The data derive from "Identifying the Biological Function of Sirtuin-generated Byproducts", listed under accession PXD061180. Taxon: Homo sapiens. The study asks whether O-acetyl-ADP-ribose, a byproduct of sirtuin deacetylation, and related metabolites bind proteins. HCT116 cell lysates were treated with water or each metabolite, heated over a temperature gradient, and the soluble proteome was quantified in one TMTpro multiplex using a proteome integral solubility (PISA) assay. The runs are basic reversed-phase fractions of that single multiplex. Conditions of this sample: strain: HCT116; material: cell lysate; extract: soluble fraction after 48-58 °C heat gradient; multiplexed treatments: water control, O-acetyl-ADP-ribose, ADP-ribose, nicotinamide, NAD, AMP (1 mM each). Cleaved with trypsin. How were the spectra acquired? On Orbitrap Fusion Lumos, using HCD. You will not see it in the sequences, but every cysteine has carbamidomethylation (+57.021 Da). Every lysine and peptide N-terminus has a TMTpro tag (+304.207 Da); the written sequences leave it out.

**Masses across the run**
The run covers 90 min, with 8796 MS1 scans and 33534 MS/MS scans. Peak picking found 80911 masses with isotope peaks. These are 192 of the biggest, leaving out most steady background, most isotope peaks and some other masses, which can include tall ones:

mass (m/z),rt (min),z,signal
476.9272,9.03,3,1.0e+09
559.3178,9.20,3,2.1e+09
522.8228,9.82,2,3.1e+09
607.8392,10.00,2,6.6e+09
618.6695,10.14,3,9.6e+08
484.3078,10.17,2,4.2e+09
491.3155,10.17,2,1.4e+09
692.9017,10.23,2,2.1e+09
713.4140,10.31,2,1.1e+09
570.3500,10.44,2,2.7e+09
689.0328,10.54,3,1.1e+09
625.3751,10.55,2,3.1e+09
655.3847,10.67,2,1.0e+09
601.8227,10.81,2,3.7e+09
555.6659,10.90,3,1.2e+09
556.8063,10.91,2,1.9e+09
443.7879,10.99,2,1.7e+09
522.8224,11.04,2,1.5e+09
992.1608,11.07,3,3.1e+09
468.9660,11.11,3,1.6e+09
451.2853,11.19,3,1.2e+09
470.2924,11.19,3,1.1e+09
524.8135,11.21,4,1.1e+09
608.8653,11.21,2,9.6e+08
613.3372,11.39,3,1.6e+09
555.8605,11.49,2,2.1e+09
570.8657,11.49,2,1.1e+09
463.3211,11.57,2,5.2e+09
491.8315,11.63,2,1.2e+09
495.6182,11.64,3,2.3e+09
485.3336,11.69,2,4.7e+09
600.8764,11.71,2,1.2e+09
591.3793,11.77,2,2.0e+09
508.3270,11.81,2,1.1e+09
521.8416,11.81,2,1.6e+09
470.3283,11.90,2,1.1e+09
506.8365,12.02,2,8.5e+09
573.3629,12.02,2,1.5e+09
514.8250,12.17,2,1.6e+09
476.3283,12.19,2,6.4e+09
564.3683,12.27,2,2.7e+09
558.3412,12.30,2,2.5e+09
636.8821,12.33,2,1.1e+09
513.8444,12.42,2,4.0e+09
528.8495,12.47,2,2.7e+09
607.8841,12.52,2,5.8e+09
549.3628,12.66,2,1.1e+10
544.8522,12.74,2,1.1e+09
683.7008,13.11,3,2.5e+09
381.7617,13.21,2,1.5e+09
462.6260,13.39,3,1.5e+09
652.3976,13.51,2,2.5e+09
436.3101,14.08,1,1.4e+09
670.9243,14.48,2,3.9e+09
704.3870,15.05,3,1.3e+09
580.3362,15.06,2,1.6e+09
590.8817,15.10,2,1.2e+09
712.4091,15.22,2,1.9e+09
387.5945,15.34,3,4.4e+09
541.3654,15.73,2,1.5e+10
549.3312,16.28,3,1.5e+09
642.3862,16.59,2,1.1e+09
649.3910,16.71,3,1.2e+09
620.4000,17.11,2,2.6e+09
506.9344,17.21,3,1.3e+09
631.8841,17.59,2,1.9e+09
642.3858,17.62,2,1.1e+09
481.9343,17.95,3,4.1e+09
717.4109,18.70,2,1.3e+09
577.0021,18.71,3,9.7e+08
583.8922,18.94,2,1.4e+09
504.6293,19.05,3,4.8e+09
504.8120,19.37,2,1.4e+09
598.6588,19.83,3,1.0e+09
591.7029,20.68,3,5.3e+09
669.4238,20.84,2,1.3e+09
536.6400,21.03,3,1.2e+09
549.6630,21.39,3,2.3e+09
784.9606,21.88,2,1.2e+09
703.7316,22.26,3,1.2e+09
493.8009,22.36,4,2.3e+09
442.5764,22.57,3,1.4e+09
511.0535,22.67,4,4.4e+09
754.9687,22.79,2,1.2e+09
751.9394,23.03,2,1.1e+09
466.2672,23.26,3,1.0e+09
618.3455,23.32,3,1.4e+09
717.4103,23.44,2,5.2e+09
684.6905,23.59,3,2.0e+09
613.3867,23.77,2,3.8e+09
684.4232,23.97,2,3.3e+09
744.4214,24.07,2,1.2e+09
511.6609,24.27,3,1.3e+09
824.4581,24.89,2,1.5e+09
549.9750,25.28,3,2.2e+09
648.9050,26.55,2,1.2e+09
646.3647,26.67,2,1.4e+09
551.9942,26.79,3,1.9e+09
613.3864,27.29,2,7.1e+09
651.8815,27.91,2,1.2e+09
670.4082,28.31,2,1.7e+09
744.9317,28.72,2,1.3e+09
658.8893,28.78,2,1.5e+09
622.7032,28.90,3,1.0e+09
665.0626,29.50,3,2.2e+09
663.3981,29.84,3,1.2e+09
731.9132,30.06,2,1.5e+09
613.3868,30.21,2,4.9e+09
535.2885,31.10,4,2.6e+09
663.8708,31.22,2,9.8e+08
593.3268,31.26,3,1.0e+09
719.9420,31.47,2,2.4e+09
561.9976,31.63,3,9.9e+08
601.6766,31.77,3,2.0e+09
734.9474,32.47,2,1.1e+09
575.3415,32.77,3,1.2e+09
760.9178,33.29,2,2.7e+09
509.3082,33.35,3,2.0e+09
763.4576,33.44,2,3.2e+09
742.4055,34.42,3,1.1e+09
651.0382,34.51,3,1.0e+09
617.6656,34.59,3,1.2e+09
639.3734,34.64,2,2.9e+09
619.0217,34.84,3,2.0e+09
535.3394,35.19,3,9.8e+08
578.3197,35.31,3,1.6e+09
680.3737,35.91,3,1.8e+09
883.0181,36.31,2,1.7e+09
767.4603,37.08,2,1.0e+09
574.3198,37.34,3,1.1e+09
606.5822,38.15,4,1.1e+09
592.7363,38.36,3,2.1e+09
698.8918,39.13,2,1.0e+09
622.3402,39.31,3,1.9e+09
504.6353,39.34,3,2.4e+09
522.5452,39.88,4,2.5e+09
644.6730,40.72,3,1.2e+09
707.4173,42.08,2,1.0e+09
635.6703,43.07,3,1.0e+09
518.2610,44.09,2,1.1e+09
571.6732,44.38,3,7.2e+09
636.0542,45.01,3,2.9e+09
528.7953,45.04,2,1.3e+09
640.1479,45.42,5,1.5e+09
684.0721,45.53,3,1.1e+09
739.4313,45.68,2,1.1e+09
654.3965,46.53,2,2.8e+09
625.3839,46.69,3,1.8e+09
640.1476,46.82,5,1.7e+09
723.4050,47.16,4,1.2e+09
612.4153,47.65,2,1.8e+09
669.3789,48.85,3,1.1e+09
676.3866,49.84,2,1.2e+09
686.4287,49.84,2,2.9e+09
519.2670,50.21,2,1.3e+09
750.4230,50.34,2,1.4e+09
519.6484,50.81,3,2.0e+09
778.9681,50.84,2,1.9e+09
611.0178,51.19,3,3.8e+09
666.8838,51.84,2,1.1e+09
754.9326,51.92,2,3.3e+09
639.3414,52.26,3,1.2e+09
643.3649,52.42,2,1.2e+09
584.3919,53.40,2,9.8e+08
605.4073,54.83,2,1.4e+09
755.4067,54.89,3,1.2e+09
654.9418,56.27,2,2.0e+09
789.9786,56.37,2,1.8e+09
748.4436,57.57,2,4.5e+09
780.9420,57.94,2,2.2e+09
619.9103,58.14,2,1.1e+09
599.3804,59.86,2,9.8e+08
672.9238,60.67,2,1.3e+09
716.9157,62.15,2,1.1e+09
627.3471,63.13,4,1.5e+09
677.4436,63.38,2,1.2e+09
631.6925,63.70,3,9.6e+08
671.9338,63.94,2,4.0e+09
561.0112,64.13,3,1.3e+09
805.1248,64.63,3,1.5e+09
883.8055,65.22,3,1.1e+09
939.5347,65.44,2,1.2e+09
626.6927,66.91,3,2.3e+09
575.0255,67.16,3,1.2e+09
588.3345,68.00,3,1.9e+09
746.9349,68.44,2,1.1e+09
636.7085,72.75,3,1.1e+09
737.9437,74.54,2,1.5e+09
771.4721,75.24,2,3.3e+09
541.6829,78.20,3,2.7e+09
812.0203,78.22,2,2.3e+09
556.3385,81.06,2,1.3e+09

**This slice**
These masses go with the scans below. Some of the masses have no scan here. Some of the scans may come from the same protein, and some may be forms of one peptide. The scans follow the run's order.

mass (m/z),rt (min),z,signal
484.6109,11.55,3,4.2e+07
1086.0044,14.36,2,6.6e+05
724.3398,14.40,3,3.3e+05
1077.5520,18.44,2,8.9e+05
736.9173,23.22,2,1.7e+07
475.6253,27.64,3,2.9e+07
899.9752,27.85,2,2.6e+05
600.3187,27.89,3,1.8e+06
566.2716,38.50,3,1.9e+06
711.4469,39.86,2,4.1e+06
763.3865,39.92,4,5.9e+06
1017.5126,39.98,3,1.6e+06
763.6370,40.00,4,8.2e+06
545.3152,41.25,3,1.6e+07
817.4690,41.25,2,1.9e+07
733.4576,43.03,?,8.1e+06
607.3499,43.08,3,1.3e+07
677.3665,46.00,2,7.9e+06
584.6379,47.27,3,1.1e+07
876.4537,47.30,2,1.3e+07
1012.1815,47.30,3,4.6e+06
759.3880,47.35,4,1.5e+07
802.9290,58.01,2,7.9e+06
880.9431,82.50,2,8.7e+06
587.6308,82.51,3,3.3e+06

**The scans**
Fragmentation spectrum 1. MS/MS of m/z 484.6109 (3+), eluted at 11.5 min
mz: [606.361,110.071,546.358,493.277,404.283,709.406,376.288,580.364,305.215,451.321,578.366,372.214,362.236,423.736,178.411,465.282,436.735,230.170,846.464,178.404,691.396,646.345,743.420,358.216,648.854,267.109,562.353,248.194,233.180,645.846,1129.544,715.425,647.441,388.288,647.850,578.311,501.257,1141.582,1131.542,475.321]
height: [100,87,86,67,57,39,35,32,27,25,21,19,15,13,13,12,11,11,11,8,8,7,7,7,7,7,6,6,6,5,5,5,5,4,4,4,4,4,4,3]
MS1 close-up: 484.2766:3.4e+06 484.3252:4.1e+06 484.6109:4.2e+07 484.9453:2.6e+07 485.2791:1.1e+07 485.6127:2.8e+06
Marked peaks: 451.32: y1, 580.36: y2, 709.41: y3, 846.46: y4, 423.74: y4(2+), 362.24: b1, 493.28: b2, 606.36: b3, 743.42: b4, 372.21: b4(2+), 436.74: b5(2+), 501.26: b6(2+), 562.35: y2-18, 691.40: y3-18, 465.28: a2, 578.37: a3, 715.43: a4, 267.11: int. HE, 110.07: imm H, 305.22: cleaved tag
Assignment: GMLHEEK 99%
From: Transport and Golgi organization protein 1 homolog (MIA3, Q5JRA6)

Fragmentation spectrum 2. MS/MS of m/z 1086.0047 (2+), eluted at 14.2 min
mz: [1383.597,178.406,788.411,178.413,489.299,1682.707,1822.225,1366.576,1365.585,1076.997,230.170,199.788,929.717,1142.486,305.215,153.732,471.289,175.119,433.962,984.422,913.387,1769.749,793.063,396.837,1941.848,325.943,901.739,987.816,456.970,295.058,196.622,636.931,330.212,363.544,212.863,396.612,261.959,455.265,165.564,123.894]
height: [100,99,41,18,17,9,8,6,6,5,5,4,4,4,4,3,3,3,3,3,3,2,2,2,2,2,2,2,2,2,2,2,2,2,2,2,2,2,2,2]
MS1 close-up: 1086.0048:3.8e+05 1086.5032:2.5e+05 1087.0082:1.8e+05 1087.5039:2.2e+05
Marked peaks: 175.12: y1, 913.39: y8, 984.42: y9, 1142.49: y11, 1383.60: y14, 1682.71: y17, 1769.75: y18, 489.30: b2, 788.41: b5, 1365.59: y14-18, 1366.58: y14-17, 471.29: b2-18, 1077.00: precursor-18(2+), 305.22: cleaved tag
Assignment: PSPSDPGSGTATMMNSSSR 90%
From: Transport and Golgi organization protein 1 homolog (MIA3, Q5JRA6)

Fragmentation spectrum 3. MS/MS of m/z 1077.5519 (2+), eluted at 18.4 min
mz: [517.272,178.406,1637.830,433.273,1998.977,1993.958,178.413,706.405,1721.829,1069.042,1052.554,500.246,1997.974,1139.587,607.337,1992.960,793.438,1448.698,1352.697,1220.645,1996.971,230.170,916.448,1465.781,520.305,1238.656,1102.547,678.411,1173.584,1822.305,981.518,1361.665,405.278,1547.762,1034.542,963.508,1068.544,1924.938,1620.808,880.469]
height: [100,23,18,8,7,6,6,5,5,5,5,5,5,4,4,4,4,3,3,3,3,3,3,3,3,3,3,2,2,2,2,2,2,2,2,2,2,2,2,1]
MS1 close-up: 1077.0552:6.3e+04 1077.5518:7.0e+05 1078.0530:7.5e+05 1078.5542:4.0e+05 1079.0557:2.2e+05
Marked peaks: 517.27: y5, 916.45: y9, 1102.55: y11, 1173.58: y12, 1361.67: y14, 1448.70: y15, 1547.76: y16, 1721.83: y18, 433.27: b1, 520.31: b2, 607.34: b3, 706.41: b4, 793.44: b5, 880.47: b6, 981.52: b7, 1052.55: b8, 1139.59: b9, 1238.66: b10, 1352.70: b11, 1465.78: b12, 1637.83: b14, 500.25: y5-17, 963.51: b7-18, 1034.54: b8-18, 1220.65: b10-18, 1620.81: b14-17, 405.28: a1, 678.41: a4, 1068.54: precursor-18(2+), 1069.04: precursor-17(2+)
Assignment: QSSVSSTASVNLGDPGSTR 99%
From: Erbin (ERBIN, Q96RT1)

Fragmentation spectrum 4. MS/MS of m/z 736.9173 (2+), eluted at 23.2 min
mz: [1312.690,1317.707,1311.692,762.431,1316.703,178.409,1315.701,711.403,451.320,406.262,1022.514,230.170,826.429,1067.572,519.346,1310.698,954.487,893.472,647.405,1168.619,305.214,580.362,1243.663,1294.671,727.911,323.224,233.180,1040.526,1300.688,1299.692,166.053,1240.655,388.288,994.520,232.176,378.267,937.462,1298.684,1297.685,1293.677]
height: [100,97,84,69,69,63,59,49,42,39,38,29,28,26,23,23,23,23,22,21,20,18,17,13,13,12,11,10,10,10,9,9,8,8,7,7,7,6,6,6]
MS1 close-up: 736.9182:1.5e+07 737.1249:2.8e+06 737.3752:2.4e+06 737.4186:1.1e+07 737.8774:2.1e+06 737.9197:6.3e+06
Marked peaks: 451.32: y1, 580.36: y2, 711.40: y3, 826.43: y4, 954.49: y5, 1067.57: y6, 406.26: b1, 519.35: b2, 647.41: b3, 762.43: b4, 893.47: b5, 1022.51: b6, 937.46: y5-17, 378.27: a1, 994.52: a6, 727.91: precursor-18(2+), 305.21: cleaved tag
Assignment: TLQDMEK 99%
From: Transport and Golgi organization protein 1 homolog (MIA3, Q5JRA6)

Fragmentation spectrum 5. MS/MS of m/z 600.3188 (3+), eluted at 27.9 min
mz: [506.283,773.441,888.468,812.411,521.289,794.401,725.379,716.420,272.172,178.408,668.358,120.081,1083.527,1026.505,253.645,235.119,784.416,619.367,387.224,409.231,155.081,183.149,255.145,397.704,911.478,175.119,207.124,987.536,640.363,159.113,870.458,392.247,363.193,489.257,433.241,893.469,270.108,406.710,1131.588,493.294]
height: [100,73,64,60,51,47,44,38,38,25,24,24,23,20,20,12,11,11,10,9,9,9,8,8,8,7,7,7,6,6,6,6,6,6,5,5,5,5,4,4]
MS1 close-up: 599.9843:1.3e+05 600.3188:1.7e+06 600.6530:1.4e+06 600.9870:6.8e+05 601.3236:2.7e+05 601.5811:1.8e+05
Marked peaks: 175.12: y1, 272.17: y2, 409.23: y3, 506.28: y4, 253.65: y4(2+), 619.37: y5, 716.42: y6, 773.44: y7, 387.22: y7(2+), 888.47: y8, 987.54: y9, 1131.59: y11, 392.25: b1, 521.29: b2, 668.36: b3, 725.38: b4, 812.41: b5, 911.48: b6, 1026.51: b7, 1083.53: b8, 255.15: y2-17, 489.26: y4-17, 870.46: y8-18, 794.40: b5-18, 893.47: b6-18, 493.29: a2, 640.36: a3, 784.42: a5, 155.08: int. GP, 207.12: int. PH-28, 235.12: int. PH, 270.11: int. DGP, 120.08: imm F
Assignment: SEFGSVDGPLPHPR 99%
From: Transport and Golgi organization protein 1 homolog (MIA3, Q5JRA6)

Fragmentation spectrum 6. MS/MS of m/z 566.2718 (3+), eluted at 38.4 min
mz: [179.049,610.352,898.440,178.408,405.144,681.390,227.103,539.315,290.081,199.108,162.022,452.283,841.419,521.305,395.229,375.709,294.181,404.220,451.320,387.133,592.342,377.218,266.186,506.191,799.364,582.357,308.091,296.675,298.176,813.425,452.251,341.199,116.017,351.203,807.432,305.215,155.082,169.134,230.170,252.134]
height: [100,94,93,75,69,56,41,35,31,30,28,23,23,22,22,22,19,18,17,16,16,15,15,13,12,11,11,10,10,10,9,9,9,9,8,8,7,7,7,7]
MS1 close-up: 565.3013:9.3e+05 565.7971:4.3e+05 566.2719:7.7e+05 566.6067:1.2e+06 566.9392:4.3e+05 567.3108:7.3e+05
Marked peaks: 179.05: y1, 308.09: y2, 405.14: y3, 506.19: y4, 799.36: y7, 452.28: b1, 539.32: b2, 610.35: b3, 681.39: b4, 841.42: b5, 898.44: b6, 290.08: y2-18, 387.13: y3-18, 521.31: b2-18, 592.34: b3-18, 582.36: a3, 813.43: a5, 155.08: int. GP, 199.11: int. TP, 227.10: int. PE, 252.13: int. GPP, 294.18: int. PPV, 298.18: int. PVT, 351.20: int. GPPV, 395.23: int. PPVT, 305.22: cleaved tag
Assignment: FSAACGPPVTPEC 99%
From: tRNA (guanine(26)-N(2))-dimethyltransferase (TRMT1, Q9NXH9)

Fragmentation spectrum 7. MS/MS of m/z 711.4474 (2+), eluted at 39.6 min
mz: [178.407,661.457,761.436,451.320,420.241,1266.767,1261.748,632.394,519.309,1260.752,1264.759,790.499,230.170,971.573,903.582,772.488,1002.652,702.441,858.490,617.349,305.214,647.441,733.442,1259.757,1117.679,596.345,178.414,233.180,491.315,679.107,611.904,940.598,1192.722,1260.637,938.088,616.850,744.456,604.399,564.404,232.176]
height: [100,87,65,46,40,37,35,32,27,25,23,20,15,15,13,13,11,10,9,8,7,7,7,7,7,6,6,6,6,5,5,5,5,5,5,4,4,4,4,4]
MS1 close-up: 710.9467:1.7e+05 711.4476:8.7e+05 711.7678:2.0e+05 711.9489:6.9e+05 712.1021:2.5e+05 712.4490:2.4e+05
Marked peaks: 451.32: y1, 564.40: y2, 661.46: y3, 790.50: y4, 903.58: y5, 1002.65: y6, 420.24: b1, 519.31: b2, 632.39: b3, 761.44: b4, 858.49: b5, 971.57: b6, 772.49: y4-18, 491.32: a2, 604.40: a3, 733.44: a4, 702.44: precursor-18(2+), 305.21: cleaved tag
Assignment: DVIEPIK 99%
From: Methylenetetrahydrofolate reductase (NADPH) (MTHFR, P42898)

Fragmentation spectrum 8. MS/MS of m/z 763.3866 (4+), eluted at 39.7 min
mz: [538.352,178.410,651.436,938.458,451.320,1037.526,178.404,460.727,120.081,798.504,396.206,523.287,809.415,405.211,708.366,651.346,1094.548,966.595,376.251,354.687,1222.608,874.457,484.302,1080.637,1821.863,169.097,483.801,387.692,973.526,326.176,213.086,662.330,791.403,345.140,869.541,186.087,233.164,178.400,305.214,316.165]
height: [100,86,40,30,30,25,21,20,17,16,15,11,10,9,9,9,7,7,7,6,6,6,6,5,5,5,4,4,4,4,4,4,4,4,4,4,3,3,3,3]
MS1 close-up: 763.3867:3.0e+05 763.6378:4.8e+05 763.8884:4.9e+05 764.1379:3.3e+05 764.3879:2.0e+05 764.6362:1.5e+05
Marked peaks: 451.32: y1, 538.35: y2, 651.44: y3, 798.50: y4, 869.54: y5, 966.60: y6, 483.80: y6(2+), 1080.64: y8, 376.25: b1, 523.29: b2, 651.35: b3, 708.37: b4, 809.42: b5, 938.46: b6, 1037.53: b7, 1094.55: b8, 1222.61: b9, 791.40: b5-18, 874.46: b6-64, 973.53: b7-64, 169.10: int. PA, 186.09: int. QG, 316.17: int. PAF, 345.14: int. QTD, 120.08: imm F, 305.21: cleaved tag
Assignment: AM[Oxidation]QGTEVGQTDQTDSTGGPAFLSK 99%
From: Transport and Golgi organization protein 1 homolog (MIA3, Q5JRA6)

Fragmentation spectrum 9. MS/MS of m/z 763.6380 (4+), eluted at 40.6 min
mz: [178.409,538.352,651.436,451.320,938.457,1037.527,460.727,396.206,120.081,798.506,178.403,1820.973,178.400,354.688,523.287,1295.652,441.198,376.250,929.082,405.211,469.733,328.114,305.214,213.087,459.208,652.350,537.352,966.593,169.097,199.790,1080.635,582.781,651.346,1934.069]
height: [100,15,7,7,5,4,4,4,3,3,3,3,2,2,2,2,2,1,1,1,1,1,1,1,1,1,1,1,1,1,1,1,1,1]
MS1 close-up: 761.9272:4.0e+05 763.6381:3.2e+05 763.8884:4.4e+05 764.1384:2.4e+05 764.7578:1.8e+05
Marked peaks: 451.32: y1, 538.35: y2, 651.44: y3, 798.51: y4, 966.59: y6, 1080.64: y8, 376.25: b1, 523.29: b2, 651.35: b3, 938.46: b6, 1037.53: b7, 120.08: imm F, 305.21: cleaved tag, 652.35: b3 M+1
Assignment: AM[Oxidation]QGTEVGQTDQTDSTGGPAFLSK isolated at M+1 90%
From: Transport and Golgi organization protein 1 homolog (MIA3, Q5JRA6)

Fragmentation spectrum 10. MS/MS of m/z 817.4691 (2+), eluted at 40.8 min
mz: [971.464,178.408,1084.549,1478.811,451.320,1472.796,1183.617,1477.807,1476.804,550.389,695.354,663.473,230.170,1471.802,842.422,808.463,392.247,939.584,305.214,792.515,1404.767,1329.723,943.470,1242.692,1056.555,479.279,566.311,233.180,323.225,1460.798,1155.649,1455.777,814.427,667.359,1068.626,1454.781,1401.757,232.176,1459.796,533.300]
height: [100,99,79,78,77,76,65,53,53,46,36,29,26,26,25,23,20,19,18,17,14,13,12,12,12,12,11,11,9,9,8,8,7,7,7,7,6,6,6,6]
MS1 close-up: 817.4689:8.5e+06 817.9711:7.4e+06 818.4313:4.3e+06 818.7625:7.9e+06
Marked peaks: 451.32: y1, 550.39: y2, 663.47: y3, 792.52: y4, 939.58: y5, 1068.63: y6, 1155.65: y7, 1242.69: y8, 392.25: b1, 479.28: b2, 566.31: b3, 695.35: b4, 842.42: b5, 971.46: b6, 1084.55: b7, 1183.62: b8, 667.36: a4, 814.43: a5, 943.47: a6, 1056.56: a7, 808.46: precursor-18(2+), 305.21: cleaved tag
Assignment: SSSEFEIVK 99%
From: Alpha-centractin (ACTR1A, P61163)

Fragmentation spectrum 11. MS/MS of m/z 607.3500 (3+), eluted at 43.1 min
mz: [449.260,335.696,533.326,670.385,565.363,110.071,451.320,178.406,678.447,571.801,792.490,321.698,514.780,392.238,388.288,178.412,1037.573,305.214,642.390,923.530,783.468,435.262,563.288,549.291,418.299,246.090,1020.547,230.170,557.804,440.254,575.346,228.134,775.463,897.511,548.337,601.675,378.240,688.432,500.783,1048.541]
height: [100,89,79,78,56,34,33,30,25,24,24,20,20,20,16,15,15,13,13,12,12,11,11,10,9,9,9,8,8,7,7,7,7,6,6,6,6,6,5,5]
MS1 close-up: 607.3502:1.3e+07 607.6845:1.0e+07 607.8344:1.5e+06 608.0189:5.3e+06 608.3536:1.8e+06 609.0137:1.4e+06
Marked peaks: 451.32: y1, 565.36: y2, 678.45: y3, 792.49: y4, 923.53: y5, 1037.57: y6, 418.30: b1, 533.33: b2, 670.39: b3, 335.70: b3(2+), 783.47: b4, 392.24: b4(2+), 897.51: b5, 449.26: b5(2+), 514.78: b6(2+), 571.80: b7(2+), 548.34: y2-17, 775.46: y4-17, 1020.55: y6-17, 440.25: b5-18(2+), 563.29: b7-17(2+), 642.39: a3, 601.68: precursor-17(3+), 228.13: int. IN, 246.09: int. NM, 110.07: imm H, 305.21: cleaved tag
Assignment: LDHINMNLNK 99%
From: Erbin (ERBIN, Q96RT1)

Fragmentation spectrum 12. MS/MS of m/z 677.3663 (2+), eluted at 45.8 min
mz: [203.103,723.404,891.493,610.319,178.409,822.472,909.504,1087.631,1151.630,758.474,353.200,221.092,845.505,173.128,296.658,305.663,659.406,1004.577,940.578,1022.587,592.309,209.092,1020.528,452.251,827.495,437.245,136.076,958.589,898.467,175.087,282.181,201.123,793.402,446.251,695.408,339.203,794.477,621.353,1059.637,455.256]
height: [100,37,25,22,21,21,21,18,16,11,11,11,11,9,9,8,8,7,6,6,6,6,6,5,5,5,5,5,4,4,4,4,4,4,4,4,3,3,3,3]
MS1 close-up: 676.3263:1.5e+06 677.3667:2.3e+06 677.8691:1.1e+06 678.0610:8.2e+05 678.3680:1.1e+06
Marked peaks: 203.10: y2, 452.25: b1, 610.32: b3, 723.40: b4, 822.47: b5, 909.50: b6, 1022.59: b7, 1151.63: b8, 592.31: b3-18, 659.41: b4-64, 758.47: b5-64, 845.51: b6-64, 891.49: b6-18, 958.59: b7-64, 1004.58: b7-18, 1087.63: b8-64, 695.41: a4, 794.48: a5, 173.13: int. SL-28, 201.12: int. SL
Assignment: M[Oxidation]GTLVSLEPS 99%
From: Proteasome assembly chaperone 3 (PSMG3, Q9BT73)

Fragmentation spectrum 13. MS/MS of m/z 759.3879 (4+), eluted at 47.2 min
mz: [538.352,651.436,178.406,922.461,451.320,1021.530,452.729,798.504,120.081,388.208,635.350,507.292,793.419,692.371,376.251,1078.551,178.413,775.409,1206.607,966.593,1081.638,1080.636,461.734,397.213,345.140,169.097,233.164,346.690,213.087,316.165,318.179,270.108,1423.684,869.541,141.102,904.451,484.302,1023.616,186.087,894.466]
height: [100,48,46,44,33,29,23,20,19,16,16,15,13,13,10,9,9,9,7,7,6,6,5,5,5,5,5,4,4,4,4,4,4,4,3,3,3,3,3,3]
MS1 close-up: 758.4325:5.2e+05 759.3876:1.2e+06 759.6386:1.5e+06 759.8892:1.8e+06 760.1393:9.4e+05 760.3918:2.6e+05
Compared with scan 8, this peptide measures about 15.99 Da lighter. Recurring here: that scan's b1, y1, y2, y3, y4, y5, y6 and y8. Shifted by that mass: scan 8's b2 to 507.29, b3 to 635.35, b4 to 692.37, b5 to 793.42, b6 to 922.46.
Marked peaks: 451.32: y1, 538.35: y2, 651.44: y3, 798.50: y4, 869.54: y5, 966.59: y6, 1023.62: y7, 1080.64: y8, 376.25: b1, 507.29: b2, 635.35: b3, 692.37: b4, 793.42: b5, 922.46: b6, 1021.53: b7, 1078.55: b8, 1206.61: b9, 775.41: b5-18, 904.45: b6-18, 894.47: a6, 141.10: int. PA-28, 169.10: int. PA, 186.09: int. QG, 316.17: int. PAF, 345.14: int. QTD, 120.08: imm F, 1081.64: y8 M+1
Assignment: AMQGTEVGQTDQTDSTGGPAFLSK 99%
From: Transport and Golgi organization protein 1 homolog (MIA3, Q5JRA6)

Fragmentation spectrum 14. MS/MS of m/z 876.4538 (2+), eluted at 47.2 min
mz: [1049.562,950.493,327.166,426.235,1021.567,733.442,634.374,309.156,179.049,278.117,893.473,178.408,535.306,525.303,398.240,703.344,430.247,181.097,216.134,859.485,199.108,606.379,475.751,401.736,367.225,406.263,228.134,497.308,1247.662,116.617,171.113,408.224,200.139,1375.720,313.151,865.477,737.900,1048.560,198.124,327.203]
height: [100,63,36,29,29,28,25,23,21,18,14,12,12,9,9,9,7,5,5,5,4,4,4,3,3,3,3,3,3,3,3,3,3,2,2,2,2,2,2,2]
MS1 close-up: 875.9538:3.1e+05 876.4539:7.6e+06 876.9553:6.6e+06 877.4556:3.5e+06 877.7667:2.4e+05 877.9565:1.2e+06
Marked peaks: 179.05: y1, 278.12: y2, 703.34: y6, 406.26: b1, 535.31: b2, 634.37: b3, 733.44: b4, 893.47: b5, 950.49: b6, 1049.56: b7, 1247.66: b9, 1375.72: b10, 606.38: a3, 865.48: a5, 1021.57: a7, 171.11: int. PT-28, 181.10: int. PT-18, 199.11: int. PT, 200.14: int. QV-28, 228.13: int. QV, 309.16: int. PTQ-18, 327.17: int. PTQ, 327.20: int. QVV, 426.24: int. VPTQ, 525.30: int. PTQVV
Assignment: TEVVCGVPTQVVC 99%
From: Proteasome assembly chaperone 3 (PSMG3, Q9BT73)

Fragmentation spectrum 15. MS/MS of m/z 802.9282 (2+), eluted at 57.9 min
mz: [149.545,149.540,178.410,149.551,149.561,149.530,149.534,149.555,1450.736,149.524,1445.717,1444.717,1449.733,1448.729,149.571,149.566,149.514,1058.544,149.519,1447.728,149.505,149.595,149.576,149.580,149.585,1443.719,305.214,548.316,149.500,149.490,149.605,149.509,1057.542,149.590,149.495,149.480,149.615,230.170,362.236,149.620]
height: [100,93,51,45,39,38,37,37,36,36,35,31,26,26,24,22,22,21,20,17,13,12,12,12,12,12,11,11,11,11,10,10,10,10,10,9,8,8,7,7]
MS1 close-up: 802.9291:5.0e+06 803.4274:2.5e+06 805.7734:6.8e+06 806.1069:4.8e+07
Marked peaks: 1057.54: y10, 362.24: b1, 548.32: b2, 305.21: cleaved tag
Assignment: GWPEVWAGSVGR 60%; other 40%
From: Transport and Golgi organization protein 1 homolog (MIA3, Q5JRA6), if the peptide is right

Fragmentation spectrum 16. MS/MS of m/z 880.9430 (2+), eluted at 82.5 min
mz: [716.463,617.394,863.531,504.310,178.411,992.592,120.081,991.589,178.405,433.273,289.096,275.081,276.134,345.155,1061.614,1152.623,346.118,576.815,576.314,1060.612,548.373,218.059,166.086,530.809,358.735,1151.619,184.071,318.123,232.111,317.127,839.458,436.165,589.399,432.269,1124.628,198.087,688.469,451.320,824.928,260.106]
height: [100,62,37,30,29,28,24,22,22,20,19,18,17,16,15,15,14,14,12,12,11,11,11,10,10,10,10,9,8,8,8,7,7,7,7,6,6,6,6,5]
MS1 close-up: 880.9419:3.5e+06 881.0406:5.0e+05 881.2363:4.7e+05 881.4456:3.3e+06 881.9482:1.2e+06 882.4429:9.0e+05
Marked peaks: 166.09: y1, 433.27: b1, 504.31: b2, 617.39: b3, 716.46: b4, 863.53: b5, 991.59: b6, 1151.62: b7, 276.13: y3-18, 436.17: y4-18, 589.40: a3, 688.47: a4, 218.06: int. GC, 232.11: int. CV-28, 260.11: int. CV, 275.08: int. GCG, 289.10: int. QC, 317.13: int. CVG, 346.12: int. GCGA, 120.08: imm F
Assignment: QALVFQCVGCGAF 99%
From: tRNA (guanine(26)-N(2))-dimethyltransferase (TRMT1, Q9NXH9)

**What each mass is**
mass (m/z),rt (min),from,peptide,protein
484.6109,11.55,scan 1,GMLHEEK,MIA3
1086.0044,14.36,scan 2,PSPSDPGSGTATMMNSSSR,MIA3
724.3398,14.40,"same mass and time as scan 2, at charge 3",PSPSDPGSGTATMMNSSSR,MIA3
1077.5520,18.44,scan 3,QSSVSSTASVNLGDPGSTR,ERBIN
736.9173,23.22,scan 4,TLQDMEK,MIA3
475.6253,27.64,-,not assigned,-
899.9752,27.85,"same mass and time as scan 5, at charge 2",SEFGSVDGPLPHPR,MIA3
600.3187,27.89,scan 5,SEFGSVDGPLPHPR,MIA3
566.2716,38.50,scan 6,FSAACGPPVTPEC,TRMT1
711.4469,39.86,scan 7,DVIEPIK,MTHFR
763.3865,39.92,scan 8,AM[Oxidation]QGTEVGQTDQTDSTGGPAFLSK,MIA3
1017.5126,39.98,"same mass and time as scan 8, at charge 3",AM[Oxidation]QGTEVGQTDQTDSTGGPAFLSK,MIA3
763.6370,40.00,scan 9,AM[Oxidation]QGTEVGQTDQTDSTGGPAFLSK isolated at M+1,MIA3
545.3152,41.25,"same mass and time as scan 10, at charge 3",SSSEFEIVK,ACTR1A
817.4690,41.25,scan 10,SSSEFEIVK,ACTR1A
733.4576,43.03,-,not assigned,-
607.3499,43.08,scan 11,LDHINMNLNK,ERBIN
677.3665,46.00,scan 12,M[Oxidation]GTLVSLEPS,PSMG3
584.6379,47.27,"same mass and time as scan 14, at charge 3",TEVVCGVPTQVVC,PSMG3
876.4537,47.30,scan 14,TEVVCGVPTQVVC,PSMG3
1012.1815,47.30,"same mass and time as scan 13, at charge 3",AMQGTEVGQTDQTDSTGGPAFLSK,MIA3
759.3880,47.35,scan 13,AMQGTEVGQTDQTDSTGGPAFLSK,MIA3
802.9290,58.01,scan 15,GWPEVWAGSVGR (uncertain),"MIA3, if the peptide is right"
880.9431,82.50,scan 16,QALVFQCVGCGAF,TRMT1
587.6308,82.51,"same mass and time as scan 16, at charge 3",QALVFQCVGCGAF,TRMT1

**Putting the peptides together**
- Scans 1, 2, 4, 5, 8, 9 and 13: 5 peptides of Transport and Golgi organization protein 1 homolog (MIA3, Q5JRA6). These scans cover residues 161-167, 538-544, 696-719, 1702-1715 and 1724-1742 of its 1907 residues. Scan 15 may belong here too.
- Scans 3 and 11: 2 peptides of Erbin (ERBIN, Q96RT1). These scans cover residues 760-769 and 1077-1095 of its 1412 residues.
- Scans 6 and 16: 2 peptides of tRNA (guanine(26)-N(2))-dimethyltransferase (TRMT1, Q9NXH9). These scans cover residues 342-354 and 372-384 of its 659 residues.
- Scans 12 and 14: 2 peptides of Proteasome assembly chaperone 3 (PSMG3, Q9BT73). These scans cover residues 13-25 and 42-51 of its 122 residues.